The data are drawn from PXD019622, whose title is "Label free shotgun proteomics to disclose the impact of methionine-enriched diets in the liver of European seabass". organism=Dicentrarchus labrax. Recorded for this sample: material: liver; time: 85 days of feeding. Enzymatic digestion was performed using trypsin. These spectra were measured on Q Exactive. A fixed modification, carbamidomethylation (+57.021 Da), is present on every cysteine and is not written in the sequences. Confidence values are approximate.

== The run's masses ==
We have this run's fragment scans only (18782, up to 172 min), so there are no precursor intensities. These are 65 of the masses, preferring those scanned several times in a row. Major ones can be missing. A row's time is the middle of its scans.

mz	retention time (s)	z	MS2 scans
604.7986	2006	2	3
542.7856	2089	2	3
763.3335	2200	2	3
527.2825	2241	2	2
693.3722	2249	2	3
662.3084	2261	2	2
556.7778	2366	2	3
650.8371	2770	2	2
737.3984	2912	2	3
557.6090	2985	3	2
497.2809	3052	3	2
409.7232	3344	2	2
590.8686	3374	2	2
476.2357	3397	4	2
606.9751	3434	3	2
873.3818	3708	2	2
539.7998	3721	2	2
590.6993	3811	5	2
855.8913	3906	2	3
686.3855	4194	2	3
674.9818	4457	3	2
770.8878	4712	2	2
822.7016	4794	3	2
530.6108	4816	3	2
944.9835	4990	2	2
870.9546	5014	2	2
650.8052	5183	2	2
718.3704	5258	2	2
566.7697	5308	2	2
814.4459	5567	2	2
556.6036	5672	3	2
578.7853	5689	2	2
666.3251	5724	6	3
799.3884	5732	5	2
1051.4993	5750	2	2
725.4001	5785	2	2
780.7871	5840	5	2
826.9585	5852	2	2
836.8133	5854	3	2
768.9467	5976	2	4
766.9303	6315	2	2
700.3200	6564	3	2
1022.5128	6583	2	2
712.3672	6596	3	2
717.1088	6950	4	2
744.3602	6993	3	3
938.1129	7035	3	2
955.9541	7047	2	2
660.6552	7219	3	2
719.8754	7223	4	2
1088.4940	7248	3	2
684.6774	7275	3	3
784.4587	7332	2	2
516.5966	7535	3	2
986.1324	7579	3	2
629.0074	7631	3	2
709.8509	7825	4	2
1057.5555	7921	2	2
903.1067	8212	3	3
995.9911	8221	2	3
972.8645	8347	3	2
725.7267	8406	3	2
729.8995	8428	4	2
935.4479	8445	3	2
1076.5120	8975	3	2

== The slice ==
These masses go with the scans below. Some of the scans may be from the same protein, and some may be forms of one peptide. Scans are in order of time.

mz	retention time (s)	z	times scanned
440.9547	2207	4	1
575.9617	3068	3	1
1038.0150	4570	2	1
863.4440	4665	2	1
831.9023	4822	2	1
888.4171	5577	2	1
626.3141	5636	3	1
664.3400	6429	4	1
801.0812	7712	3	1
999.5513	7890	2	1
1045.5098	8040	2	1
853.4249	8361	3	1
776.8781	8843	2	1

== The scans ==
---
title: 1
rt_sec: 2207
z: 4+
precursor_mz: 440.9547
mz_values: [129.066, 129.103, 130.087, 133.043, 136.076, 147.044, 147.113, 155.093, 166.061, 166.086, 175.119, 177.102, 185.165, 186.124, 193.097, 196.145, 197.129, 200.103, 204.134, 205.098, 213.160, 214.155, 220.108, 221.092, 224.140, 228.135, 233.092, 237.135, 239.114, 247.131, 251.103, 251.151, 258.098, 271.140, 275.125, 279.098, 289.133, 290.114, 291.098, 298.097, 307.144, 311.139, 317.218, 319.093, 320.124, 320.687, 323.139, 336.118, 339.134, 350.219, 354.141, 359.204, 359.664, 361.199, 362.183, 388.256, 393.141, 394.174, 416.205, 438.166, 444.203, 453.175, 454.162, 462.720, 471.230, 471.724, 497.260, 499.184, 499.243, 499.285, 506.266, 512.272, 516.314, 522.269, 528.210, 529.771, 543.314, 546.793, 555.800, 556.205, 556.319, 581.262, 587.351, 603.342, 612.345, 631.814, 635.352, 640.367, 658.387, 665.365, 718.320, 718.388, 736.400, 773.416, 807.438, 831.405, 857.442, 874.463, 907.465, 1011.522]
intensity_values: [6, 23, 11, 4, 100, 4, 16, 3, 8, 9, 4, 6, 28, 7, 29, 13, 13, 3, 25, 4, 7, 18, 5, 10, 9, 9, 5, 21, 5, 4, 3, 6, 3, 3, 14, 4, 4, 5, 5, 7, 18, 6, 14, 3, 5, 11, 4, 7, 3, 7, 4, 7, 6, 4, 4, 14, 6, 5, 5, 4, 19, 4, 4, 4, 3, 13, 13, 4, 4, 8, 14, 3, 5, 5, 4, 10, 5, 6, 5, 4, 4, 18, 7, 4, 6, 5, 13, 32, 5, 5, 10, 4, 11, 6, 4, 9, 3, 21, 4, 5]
Peptide: YGYDGFVQLHHHCK (prob. 0.99)
Annotation: [(147.11, "y1 +K"), (307.14, "y2 +C"), (444.20, "y3 +H"), (581.26, "y4 +H"), (718.32, "y5 +H"), (359.66, "y5++"), (831.41, "y6 +L"), (416.21, "y6++"), (529.77, "y8++ +VQ"), (631.81, "y10++ +GF"), (221.09, "b2 +YG"), (499.18, "b4 +YD"), (556.21, "b5 +G"), (129.10, "y1-H2O"), (130.09, "y1-NH3"), (289.13, "y2-H2O"), (290.11, "y2-NH3"), (471.72, "y7-NH3++"), (193.10, "a2"), (528.21, "a5"), (320.12, "internal DGF"), (336.12, "internal GYD"), (393.14, "internal GYDG"), (133.04, "immonium C(cam)"), (136.08, "immonium Y")]

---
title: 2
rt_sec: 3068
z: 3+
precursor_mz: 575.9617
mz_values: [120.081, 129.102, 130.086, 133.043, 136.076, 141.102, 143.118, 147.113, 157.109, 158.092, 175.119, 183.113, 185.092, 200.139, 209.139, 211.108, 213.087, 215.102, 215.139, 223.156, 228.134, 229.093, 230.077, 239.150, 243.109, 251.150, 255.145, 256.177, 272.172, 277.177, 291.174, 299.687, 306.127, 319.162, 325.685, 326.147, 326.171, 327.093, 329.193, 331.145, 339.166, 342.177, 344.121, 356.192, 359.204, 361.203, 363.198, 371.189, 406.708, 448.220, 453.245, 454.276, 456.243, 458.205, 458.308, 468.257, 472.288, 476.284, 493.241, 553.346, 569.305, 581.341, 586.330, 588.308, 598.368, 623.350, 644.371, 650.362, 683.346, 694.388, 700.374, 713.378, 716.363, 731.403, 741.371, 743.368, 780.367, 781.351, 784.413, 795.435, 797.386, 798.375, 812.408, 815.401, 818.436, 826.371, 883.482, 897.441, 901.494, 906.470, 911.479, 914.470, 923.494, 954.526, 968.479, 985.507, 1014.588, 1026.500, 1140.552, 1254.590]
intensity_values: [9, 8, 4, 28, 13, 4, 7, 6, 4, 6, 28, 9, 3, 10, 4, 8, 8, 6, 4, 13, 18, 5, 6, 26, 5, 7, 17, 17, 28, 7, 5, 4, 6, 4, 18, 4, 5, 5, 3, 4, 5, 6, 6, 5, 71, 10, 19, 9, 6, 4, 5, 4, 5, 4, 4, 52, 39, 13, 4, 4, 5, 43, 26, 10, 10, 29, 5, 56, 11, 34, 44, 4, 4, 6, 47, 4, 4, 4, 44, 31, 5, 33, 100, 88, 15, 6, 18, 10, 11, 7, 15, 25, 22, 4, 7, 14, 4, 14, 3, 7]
Peptide: VRPDLCAVDNNISPR (prob. 0.99)
Annotation: [(175.12, "y1 +R"), (272.17, "y2 +P"), (359.20, "y3 +S"), (472.29, "y4 +I"), (586.33, "y5 +N"), (700.37, "y6 +N"), (815.40, "y7 +D"), (914.47, "y8 +V"), (985.51, "y9 +A"), (256.18, "b2 +VR"), (468.26, "b4 +PD"), (581.34, "b5 +L"), (291.17, "b5++"), (741.37, "b6 +C"), (371.19, "b6++"), (812.41, "b7 +A"), (406.71, "b7++"), (911.48, "b8 +V"), (456.24, "b8++"), (1026.50, "b9 +D"), (1140.55, "b10 +N"), (1254.59, "b11 +N"), (157.11, "y1-H2O"), (158.09, "y1-NH3"), (255.15, "y2-NH3"), (342.18, "y3-NH3"), (454.28, "y4-H2O"), (228.13, "y4-NH3++"), (569.31, "y5-NH3"), (683.35, "y6-NH3"), (797.39, "y7-H2O"), (798.38, "y7-NH3"), (897.44, "y8-NH3"), (968.48, "y9-NH3"), (239.15, "b2-NH3"), (120.08, "b2-NH3++"), (553.35, "a5"), (713.38, "a6"), (784.41, "a7"), (883.48, "a8"), (185.09, "internal SP"), (213.09, "internal PD"), (215.10, "internal VD"), (229.09, "internal NN"), (230.08, "internal DN"), (326.17, "internal PDL"), (331.15, "internal CAV"), (344.12, "internal DNN"), (133.04, "immonium C(cam)")]

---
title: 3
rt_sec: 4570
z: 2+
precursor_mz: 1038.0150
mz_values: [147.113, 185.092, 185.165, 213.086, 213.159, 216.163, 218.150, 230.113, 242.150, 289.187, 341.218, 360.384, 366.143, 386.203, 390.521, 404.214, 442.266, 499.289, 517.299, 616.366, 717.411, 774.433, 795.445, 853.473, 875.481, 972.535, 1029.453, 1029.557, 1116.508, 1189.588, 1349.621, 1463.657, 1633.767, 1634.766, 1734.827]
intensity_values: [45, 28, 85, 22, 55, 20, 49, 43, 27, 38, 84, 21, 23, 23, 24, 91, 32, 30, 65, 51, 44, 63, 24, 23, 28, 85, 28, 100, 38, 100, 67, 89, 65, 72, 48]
Peptide: VIQTGLNCCGPTGTVIDAAK (prob. 0.99)
Annotation: [(147.11, "y1 +K"), (218.15, "y2 +A"), (289.19, "y3 +A"), (404.21, "y4 +D"), (517.30, "y5 +I"), (616.37, "y6 +V"), (717.41, "y7 +T"), (774.43, "y8 +G"), (875.48, "y9 +T"), (972.54, "y10 +P"), (1029.56, "y11 +G"), (1189.59, "y12 +C"), (1349.62, "y13 +C"), (1463.66, "y14 +N"), (1633.77, "y16 +GL"), (1734.83, "y17 +T"), (213.16, "b2 +VI"), (341.22, "b3 +Q"), (442.27, "b4 +T"), (499.29, "b5 +G"), (386.20, "y4-H2O"), (1029.45, "b9-NH3"), (185.17, "a2"), (230.11, "internal QT"), (242.15, "internal IQ"), (1634.77, "y16 iso1")]

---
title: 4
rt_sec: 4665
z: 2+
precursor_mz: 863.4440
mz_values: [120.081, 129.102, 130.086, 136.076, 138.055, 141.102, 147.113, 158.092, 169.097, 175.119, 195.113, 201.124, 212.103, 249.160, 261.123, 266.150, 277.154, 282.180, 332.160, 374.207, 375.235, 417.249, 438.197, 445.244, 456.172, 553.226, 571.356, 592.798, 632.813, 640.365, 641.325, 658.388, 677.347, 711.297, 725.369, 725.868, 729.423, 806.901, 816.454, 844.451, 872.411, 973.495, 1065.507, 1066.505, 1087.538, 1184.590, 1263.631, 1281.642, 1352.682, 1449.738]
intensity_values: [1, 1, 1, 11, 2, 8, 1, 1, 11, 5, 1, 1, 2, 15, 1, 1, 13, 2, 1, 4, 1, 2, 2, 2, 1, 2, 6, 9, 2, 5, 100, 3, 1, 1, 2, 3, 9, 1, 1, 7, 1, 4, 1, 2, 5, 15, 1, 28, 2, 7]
Peptide: LYPAPPNEDASPVSLR (prob. 0.99)
Annotation: [(175.12, "y1 +R"), (375.24, "y3 +SL"), (571.36, "y5 +PV"), (658.39, "y6 +S"), (729.42, "y7 +A"), (844.45, "y8 +D"), (973.50, "y9 +E"), (1087.54, "y10 +N"), (1184.59, "y11 +P"), (592.80, "y11++"), (1281.64, "y12 +P"), (641.33, "y12++"), (1352.68, "y13 +A"), (1449.74, "y14 +P"), (725.37, "y14++"), (806.90, "y15++ +Y"), (277.15, "b2 +LY"), (374.21, "b3 +P"), (445.24, "b4 +A"), (158.09, "y1-NH3"), (1263.63, "y12-H2O"), (632.81, "y12-NH3++"), (249.16, "a2"), (417.25, "a4"), (141.10, "internal PA-CO"), (169.10, "internal PA"), (195.11, "internal PP"), (201.12, "internal SL"), (212.10, "internal PN"), (261.12, "internal YP"), (266.15, "internal PAP"), (332.16, "internal YPA"), (438.20, "internal PPNE"), (456.17, "internal PNED"), (553.23, "internal PPNED"), (136.08, "immonium Y"), (725.87, "y14++ iso1")]

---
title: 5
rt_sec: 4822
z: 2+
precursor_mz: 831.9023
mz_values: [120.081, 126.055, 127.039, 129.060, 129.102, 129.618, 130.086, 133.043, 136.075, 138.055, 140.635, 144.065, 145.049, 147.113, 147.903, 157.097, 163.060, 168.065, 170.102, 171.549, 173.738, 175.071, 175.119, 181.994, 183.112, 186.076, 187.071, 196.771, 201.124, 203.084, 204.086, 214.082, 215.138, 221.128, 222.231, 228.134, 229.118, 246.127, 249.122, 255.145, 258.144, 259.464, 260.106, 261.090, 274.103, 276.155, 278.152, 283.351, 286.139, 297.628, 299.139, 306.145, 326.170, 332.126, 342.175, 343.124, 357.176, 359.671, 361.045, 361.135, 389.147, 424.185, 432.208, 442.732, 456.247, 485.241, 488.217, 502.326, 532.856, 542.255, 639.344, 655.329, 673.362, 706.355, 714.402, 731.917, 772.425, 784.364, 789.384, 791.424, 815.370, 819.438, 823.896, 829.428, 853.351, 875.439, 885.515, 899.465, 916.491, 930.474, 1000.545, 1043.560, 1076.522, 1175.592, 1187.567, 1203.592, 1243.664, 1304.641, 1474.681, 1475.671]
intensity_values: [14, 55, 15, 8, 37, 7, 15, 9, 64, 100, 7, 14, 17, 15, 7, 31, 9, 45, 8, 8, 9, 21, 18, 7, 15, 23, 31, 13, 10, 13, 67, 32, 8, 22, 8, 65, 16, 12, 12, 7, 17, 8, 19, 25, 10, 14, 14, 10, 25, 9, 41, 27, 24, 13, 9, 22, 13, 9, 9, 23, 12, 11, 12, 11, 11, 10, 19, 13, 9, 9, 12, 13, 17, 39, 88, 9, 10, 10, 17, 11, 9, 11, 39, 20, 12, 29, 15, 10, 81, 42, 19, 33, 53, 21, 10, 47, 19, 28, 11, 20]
Peptide: GVAMEVCPISNQVMK (prob. 0.99)
Annotation: [(147.11, "y1 +K"), (278.15, "y2 +M"), (706.36, "y6"), (819.44, "y7 +I"), (916.49, "y8 +P"), (1076.52, "y9 +C"), (1175.59, "y10 +V"), (1304.64, "y11 +E"), (157.10, "b2 +GV"), (228.13, "b3 +A"), (488.22, "b5 +ME"), (130.09, "y1-NH3"), (899.47, "y8-NH3"), (129.10, "a2"), (332.13, "internal AME"), (342.18, "internal NQV"), (389.15, "internal EVC"), (639.34, "internal PISNQV"), (133.04, "immonium C(cam)")]
Likely interfering peptide: SSGEVCITDPDLIEK/2 at m/z 831.90, with b2 175.07, y2 276.16, b4 361.14, y4 502.33, y6 714.40, y7 829.43, y8 930.47, y9 1043.56, y10 1203.59

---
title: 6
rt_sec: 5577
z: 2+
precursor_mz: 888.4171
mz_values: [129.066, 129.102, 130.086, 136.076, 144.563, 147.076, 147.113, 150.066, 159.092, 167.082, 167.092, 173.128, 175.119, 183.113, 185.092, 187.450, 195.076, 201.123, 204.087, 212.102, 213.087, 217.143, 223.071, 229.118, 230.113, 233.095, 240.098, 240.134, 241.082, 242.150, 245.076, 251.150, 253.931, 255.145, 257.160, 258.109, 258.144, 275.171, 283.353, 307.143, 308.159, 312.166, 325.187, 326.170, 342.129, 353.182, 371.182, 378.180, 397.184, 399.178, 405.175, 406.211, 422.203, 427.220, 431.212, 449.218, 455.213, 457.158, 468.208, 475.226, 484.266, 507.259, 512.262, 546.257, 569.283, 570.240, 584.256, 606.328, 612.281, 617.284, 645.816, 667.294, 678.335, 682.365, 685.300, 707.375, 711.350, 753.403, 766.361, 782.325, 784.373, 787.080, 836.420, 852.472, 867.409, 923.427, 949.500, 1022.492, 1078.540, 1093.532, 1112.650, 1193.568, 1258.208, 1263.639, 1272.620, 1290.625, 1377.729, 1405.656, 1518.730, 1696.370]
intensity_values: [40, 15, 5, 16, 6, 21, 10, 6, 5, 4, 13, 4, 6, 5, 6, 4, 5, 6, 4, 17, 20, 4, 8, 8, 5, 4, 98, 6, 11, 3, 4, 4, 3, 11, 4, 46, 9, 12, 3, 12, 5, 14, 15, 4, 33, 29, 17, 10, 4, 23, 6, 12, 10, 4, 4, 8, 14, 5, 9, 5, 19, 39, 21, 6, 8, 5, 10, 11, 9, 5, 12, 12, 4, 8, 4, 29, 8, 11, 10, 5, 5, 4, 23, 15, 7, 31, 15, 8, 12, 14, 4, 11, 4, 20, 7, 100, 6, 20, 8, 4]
Peptide: EQLDPDELETVTMQK (prob. 0.90)
Annotation: [(147.11, "y1 +K"), (275.17, "y2 +Q"), (406.21, "y3 +M"), (507.26, "y4 +T"), (606.33, "y5 +V"), (707.38, "y6 +T"), (836.42, "y7 +E"), (949.50, "y8 +L"), (1078.54, "y9 +E"), (1193.57, "y10 +D"), (1290.63, "y11 +P"), (645.82, "y11++"), (1405.66, "y12 +D"), (1518.73, "y13 +L"), (258.11, "b2 +EQ"), (129.10, "y1-H2O"), (130.09, "y1-NH3"), (257.16, "y2-H2O"), (258.14, "y2-NH3"), (1272.62, "y11-H2O"), (240.10, "b2-H2O"), (241.08, "b2-NH3"), (353.18, "b3-H2O"), (468.21, "b4-H2O"), (230.11, "a2"), (173.13, "internal TV-CO"), (183.11, "internal TV-H2O"), (185.09, "internal DP-CO"), (201.12, "internal TV"), (213.09, "internal DP"), (229.12, "internal LD"), (233.10, "internal TM"), (242.15, "internal QL"), (245.08, "internal DE"), (326.17, "internal LDP"), (342.13, "internal PDE"), (431.21, "internal ETVT"), (455.21, "internal PDEL"), (457.16, "internal DPDE"), (584.26, "internal PDELE"), (685.30, "internal PDELET")]

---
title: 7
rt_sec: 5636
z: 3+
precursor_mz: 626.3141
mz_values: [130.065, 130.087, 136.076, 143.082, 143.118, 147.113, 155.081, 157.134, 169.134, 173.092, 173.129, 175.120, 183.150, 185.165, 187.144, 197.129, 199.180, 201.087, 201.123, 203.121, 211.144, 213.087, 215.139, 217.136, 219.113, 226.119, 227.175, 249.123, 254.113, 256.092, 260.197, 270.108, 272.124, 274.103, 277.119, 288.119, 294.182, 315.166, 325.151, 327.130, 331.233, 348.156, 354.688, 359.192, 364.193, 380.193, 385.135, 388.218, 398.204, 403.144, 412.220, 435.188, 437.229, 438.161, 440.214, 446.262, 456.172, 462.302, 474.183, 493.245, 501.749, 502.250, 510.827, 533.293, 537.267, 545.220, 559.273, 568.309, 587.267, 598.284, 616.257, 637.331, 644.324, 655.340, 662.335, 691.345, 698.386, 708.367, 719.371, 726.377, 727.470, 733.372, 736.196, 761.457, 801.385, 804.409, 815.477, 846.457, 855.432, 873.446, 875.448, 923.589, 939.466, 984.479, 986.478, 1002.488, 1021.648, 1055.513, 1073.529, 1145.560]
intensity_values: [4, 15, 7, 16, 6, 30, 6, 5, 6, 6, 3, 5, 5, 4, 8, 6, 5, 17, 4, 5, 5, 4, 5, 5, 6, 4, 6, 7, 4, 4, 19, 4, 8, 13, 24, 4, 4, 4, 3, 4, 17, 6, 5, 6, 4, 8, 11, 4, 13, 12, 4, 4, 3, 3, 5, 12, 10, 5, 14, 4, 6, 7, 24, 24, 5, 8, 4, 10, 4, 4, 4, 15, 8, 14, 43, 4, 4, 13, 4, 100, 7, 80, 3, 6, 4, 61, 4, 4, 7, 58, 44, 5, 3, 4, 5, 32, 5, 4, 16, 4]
Peptide: KGPN[Deamidated]GISAFEAAAESDAIK (prob. 0.95)
Annotation: [(147.11, "y1 +K"), (260.20, "y2 +I"), (331.23, "y3 +A"), (446.26, "y4 +D"), (533.29, "y5 +S"), (662.34, "y6 +E"), (733.37, "y7 +A"), (804.41, "y8 +A"), (875.45, "y9 +A"), (398.20, "b4"), (568.31, "b6 +GI"), (655.34, "b7 +S"), (726.38, "b8 +A"), (873.45, "b9 +F"), (437.23, "b9++"), (1002.49, "b10 +E"), (501.75, "b10++"), (1073.53, "b11 +A"), (537.27, "b11++"), (130.09, "y1-NH3"), (644.32, "y6-H2O"), (986.48, "y10-H2O"), (380.19, "b4-H2O"), (219.11, "b5-H2O++"), (637.33, "b7-H2O"), (708.37, "b8-H2O"), (354.69, "b8-H2O++"), (855.43, "b9-H2O"), (984.48, "b10-H2O"), (1055.51, "b11-H2O"), (698.39, "a8"), (143.08, "internal AA"), (155.08, "internal GP"), (173.09, "internal EA-CO"), (173.13, "internal IS-CO"), (201.09, "internal EA"), (201.12, "internal IS"), (213.09, "internal PN[Deamidated]"), (249.12, "internal FE-CO"), (254.11, "internal EAA-H2O"), (256.09, "internal SDA-H2O"), (270.11, "internal GPN[Deamidated]"), (272.12, "internal EAA"), (274.10, "internal SDA"), (277.12, "internal FE"), (288.12, "internal AES"), (327.13, "internal GPN[Deamidated]G"), (348.16, "internal AFE"), (403.14, "internal AESD"), (435.19, "internal SAFE"), (502.25, "b10++ iso1")]

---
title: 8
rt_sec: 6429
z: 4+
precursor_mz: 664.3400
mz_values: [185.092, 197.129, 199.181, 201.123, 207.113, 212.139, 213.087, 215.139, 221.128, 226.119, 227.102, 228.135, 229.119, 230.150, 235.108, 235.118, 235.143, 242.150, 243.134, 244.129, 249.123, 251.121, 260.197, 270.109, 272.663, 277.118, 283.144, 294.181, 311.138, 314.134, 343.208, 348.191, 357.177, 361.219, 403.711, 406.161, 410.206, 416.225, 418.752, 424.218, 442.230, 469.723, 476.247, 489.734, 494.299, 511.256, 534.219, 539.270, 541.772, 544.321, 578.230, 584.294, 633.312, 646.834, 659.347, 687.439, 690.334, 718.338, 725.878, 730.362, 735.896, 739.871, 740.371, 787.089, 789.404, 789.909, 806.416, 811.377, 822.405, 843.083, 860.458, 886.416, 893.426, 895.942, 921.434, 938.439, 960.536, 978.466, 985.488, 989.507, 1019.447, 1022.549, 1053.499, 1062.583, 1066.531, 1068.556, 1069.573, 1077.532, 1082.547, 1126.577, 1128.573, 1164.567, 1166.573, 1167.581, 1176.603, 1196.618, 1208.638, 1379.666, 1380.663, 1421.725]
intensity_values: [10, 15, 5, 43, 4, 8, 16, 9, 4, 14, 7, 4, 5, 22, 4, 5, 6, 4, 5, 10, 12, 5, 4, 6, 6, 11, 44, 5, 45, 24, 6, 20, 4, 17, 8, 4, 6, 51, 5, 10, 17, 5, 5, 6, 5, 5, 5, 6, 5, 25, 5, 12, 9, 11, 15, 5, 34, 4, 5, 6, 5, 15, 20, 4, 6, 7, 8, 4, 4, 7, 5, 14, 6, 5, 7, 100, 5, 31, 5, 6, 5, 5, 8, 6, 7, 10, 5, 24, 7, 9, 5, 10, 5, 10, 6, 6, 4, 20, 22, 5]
Peptide: KDDGYIRPVTFWVVGDFDKPSGR (prob. 0.90)
Annotation: [(416.23, "y4"), (544.32, "y5 +K"), (272.66, "y5++"), (659.35, "y6 +D"), (806.42, "y7 +F"), (403.71, "y7++"), (921.43, "y8 +D"), (978.47, "y9 +G"), (489.73, "y9++"), (1077.53, "y10 +V"), (539.27, "y10++"), (1176.60, "y11 +V"), (244.13, "b2 +KD"), (646.83, "b11++"), (739.87, "b12++ +W"), (789.40, "b13++ +V"), (226.12, "b2-H2O"), (227.10, "b2-NH3"), (1128.57, "b10-NH3"), (348.19, "internal VTF"), (740.37, "b12++ iso1"), (789.91, "b13++ iso1")]

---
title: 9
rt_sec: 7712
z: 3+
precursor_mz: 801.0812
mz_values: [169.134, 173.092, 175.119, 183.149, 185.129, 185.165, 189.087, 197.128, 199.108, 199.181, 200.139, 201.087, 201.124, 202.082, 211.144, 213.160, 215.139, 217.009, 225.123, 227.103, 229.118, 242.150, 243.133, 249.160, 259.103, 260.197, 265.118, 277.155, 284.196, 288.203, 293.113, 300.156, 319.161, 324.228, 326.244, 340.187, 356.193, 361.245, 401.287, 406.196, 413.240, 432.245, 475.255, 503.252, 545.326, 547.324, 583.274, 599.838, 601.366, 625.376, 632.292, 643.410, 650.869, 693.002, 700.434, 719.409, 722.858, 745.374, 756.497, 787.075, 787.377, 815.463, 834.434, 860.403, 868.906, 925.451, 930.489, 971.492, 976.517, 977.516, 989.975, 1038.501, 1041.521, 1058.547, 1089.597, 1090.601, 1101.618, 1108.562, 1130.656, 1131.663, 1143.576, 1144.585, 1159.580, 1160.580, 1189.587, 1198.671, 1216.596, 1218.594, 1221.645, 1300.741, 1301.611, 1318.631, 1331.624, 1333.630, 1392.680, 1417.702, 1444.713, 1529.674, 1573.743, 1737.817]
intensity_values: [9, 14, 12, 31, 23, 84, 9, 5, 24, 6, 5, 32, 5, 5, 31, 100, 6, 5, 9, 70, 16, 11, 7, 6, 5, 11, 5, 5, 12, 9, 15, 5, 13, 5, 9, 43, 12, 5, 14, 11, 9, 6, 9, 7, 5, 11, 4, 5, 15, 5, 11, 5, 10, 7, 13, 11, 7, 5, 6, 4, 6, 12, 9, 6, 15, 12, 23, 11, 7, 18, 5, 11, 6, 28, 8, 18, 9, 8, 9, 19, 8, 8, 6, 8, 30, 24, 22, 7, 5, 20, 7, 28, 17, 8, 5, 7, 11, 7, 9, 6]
Peptide: VLLPEIYELDGSTHDTAWTLK (prob. 0.99)
Annotation: [(260.20, "y2 +LK"), (361.25, "y3 +T"), (547.32, "y4 +W"), (719.41, "y6 +TA"), (834.43, "y7 +D"), (971.49, "y8 +H"), (1159.58, "y10 +ST"), (1216.60, "y11 +G"), (1331.62, "y12 +D"), (1444.71, "y13 +L"), (722.86, "y13++"), (1573.74, "y14 +E"), (787.38, "y14++"), (868.91, "y15++ +Y"), (925.45, "y16++ +I"), (989.98, "y17++ +E"), (1038.50, "y18++ +P"), (213.16, "b2 +VL"), (326.24, "b3 +L"), (860.40, "y15-NH3++"), (185.17, "a2"), (324.23, "internal LLP"), (340.19, "internal LPE"), (406.20, "internal EIY"), (503.25, "internal PEIY"), (632.29, "internal PEIYE"), (745.37, "internal PEIYEL"), (1160.58, "y10 iso1")]

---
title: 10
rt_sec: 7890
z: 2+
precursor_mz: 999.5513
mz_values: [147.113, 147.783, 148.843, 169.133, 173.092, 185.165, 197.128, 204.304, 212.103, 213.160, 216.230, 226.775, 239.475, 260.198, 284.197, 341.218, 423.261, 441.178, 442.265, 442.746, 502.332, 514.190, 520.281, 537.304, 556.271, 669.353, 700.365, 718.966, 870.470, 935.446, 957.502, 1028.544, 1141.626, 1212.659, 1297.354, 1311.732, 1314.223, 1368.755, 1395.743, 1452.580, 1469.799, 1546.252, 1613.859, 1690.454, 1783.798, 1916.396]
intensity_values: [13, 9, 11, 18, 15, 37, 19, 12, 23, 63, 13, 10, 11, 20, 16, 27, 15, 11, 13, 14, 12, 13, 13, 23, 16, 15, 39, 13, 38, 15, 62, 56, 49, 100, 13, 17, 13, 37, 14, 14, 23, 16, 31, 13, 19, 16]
Peptide: IVATGSTGVALASGIYNYLK (prob. 0.99)
Annotation: [(147.11, "y1 +K"), (260.20, "y2 +L"), (423.26, "y3 +Y"), (537.30, "y4 +N"), (700.37, "y5 +Y"), (870.47, "y7 +GI"), (957.50, "y8 +S"), (1028.54, "y9 +A"), (1141.63, "y10 +L"), (1212.66, "y11 +A"), (1311.73, "y12 +V"), (1368.76, "y13 +G"), (1469.80, "y14 +T"), (1613.86, "y16 +GS"), (213.16, "b2 +IV"), (284.20, "b3 +A"), (442.27, "b5 +TG"), (520.28, "y4-NH3"), (669.35, "b8-H2O"), (185.17, "a2"), (173.09, "internal AT"), (341.22, "internal GVAL"), (441.18, "internal YNY")]

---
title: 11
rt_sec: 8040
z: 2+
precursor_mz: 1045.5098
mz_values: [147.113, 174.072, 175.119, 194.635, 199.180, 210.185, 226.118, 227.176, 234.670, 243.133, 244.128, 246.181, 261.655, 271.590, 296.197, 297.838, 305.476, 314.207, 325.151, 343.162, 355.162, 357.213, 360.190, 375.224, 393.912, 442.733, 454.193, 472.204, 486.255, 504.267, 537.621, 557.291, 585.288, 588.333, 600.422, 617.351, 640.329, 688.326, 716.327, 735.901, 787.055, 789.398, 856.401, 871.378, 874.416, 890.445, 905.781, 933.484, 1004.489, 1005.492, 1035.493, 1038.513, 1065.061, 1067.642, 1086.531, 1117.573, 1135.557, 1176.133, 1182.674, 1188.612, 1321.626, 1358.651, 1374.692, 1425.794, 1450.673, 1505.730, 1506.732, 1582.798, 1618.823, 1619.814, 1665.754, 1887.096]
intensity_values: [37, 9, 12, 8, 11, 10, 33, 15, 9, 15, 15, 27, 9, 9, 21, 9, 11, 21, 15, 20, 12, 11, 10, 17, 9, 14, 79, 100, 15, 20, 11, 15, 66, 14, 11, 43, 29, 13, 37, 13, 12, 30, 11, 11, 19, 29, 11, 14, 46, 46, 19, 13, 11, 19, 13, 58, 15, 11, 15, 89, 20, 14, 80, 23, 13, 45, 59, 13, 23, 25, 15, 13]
Peptide: [Acetyl]-GDKELMWALNTGDLEEVK (prob. 0.99)
Annotation: [(147.11, "y1 +K"), (246.18, "y2 +V"), (375.22, "y3 +E"), (504.27, "y4 +E"), (617.35, "y5 +L"), (789.40, "y7 +GD"), (890.45, "y8 +T"), (1004.49, "y9 +N"), (1117.57, "y10 +L"), (1188.61, "y11 +A"), (1374.69, "y12 +W"), (1505.73, "y13 +M"), (1618.82, "y14 +L"), (343.16, "b3 +[Acetyl]-GDK"), (472.20, "b4 +E"), (585.29, "b5 +L"), (716.33, "b6 +M"), (1086.53, "b9 +WAL"), (1358.65, "b12 +NTG"), (357.21, "y3-H2O"), (486.26, "y4-H2O"), (325.15, "b3-H2O"), (454.19, "b4-H2O"), (557.29, "a5"), (243.13, "internal EL"), (244.13, "internal DK"), (1005.49, "y9 iso1"), (1506.73, "y13 iso1"), (1619.81, "y14 iso1")]

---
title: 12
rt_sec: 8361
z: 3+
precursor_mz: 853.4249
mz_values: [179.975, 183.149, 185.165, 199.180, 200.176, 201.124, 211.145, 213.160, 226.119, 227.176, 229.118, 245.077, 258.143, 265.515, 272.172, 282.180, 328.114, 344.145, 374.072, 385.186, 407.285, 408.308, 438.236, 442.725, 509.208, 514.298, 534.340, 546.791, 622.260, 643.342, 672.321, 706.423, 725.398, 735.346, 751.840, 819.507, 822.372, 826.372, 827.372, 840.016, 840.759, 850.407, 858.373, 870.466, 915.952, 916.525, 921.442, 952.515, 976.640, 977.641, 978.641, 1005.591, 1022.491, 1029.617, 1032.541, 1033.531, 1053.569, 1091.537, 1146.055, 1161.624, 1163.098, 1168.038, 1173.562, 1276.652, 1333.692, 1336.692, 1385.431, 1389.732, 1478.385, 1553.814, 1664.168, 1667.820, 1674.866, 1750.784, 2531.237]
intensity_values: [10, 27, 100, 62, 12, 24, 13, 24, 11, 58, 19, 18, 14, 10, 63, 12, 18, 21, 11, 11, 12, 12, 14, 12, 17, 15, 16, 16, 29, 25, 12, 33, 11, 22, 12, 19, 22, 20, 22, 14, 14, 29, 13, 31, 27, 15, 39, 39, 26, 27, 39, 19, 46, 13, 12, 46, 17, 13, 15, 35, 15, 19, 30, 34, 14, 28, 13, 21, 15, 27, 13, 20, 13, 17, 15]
Peptide: VLGTEDLYDYIDKYNIELEPR (prob. 0.99)
Annotation: [(272.17, "y2 +PR"), (514.30, "y4 +LE"), (643.34, "y5 +E"), (870.47, "y7 +NI"), (1033.53, "y8 +Y"), (1161.62, "y9 +K"), (1276.65, "y10 +D"), (1389.73, "y11 +I"), (1667.82, "y13 +DY"), (915.95, "y14++ +Y"), (1173.56, "y19++"), (213.16, "b2 +VL"), (185.17, "a2")]

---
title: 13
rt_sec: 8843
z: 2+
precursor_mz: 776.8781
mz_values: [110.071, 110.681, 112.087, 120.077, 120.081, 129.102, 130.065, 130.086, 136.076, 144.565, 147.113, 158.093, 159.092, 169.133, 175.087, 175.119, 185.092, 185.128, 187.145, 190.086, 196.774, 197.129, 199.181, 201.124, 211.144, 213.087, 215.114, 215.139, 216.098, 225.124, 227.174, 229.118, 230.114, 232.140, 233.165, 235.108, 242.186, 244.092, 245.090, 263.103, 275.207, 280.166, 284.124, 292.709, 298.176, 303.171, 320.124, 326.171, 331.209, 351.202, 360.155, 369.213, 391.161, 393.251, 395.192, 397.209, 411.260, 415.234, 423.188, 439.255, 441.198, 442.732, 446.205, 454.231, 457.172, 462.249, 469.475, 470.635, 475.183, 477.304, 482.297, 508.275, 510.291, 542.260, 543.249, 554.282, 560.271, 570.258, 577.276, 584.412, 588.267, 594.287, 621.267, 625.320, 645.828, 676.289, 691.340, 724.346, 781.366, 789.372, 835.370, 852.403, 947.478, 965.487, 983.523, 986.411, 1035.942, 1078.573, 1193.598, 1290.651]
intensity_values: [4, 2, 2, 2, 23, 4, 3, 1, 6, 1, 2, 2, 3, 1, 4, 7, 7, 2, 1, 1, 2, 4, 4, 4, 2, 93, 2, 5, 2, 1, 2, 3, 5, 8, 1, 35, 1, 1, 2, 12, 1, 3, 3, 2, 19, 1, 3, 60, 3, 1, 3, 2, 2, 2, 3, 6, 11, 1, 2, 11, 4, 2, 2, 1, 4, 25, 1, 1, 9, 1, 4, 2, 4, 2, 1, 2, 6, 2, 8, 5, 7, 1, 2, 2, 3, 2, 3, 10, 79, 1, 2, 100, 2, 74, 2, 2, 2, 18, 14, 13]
Peptide: DFPDIIAGFDMVGR (prob. 0.99)
Annotation: [(175.12, "y1 +R"), (232.14, "y2 +G"), (331.21, "y3 +V"), (462.25, "y4 +M"), (577.28, "y5 +D"), (724.35, "y6 +F"), (781.37, "y7 +G"), (852.40, "y8 +A"), (965.49, "y9 +I"), (1078.57, "y10 +I"), (1193.60, "y11 +D"), (1290.65, "y12 +P"), (645.83, "y12++"), (263.10, "b2 +DF"), (360.16, "b3 +P"), (475.18, "b4 +D"), (588.27, "b5 +I"), (158.09, "y1-NH3"), (215.11, "y2-NH3"), (835.37, "y8-NH3"), (947.48, "y9-H2O"), (245.09, "b2-H2O"), (457.17, "b4-H2O"), (570.26, "b5-H2O"), (235.11, "a2"), (560.27, "a5"), (185.09, "internal PD-CO"), (185.13, "internal IA"), (199.18, "internal II-CO"), (201.12, "internal DI-CO"), (213.09, "internal PD"), (227.17, "internal II"), (229.12, "internal DI"), (320.12, "internal GFD"), (326.17, "internal PDI"), (391.16, "internal AGFD"), (439.26, "internal PDII"), (510.29, "internal PDIIA"), (112.09, "immonium R-NH3"), (120.08, "immonium F")]

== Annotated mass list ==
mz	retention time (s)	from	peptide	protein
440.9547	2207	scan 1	YGYDGFVQLHHHCK	acmsd
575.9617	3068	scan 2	VRPDLCAVDNNISPR	acmsd
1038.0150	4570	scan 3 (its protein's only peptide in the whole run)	VIQTGLNCCGPTGTVIDAAK	cd9a (rests on one peptide)
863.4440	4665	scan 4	LYPAPPNEDASPVSLR	Transketolase (A0A8C4HAT5)
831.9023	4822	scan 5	GVAMEVCPISNQVMK	ada2a
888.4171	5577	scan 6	EQLDPDELETVTMQK	uggt1
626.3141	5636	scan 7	KGPN[Deamidated]GISAFEAAAESDAIK	mtpn
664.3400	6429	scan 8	KDDGYIRPVTFWVVGDFDKPSGR	uggt1
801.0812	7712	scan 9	VLLPEIYELDGSTHDTAWTLK	ada2a
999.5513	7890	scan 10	IVATGSTGVALASGIYNYLK	naglu
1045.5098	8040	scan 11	[Acetyl]-GDKELMWALNTGDLEEVK	mtpn
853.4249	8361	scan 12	VLGTEDLYDYIDKYNIELEPR	a variant or close relative of non-specific serine/threonine protein kinase (A0A8P4GED5)
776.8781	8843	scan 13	DFPDIIAGFDMVGR	ada2a

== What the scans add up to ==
- Scans 1 and 2: 2 peptides of 2-amino-3-carboxymuconate-6-semialdehyde decarboxylase (acmsd, A0A8C4F9M6). These scans cover residues 21-34 and 242-256 of its 336 residues.
- Scans 5, 9 and 13: 3 peptides of adenosine deaminase (ada2a, A0A8P4G042). These scans cover residues 261-281, 328-341 and 416-430 of its 524 residues.
- Scans 6 and 8: 2 peptides of UDP-glucose ceramide glucosyltransferase-like 1 (uggt1, A0A8C4EPA9). These scans cover residues 598-612 and 699-721 of its 1493 residues.
- Scans 7 and 11: 2 peptides of Myotrophin (mtpn, A0A8P4GA43). These scans cover residues 2-19 and 97-115 of its 119 residues.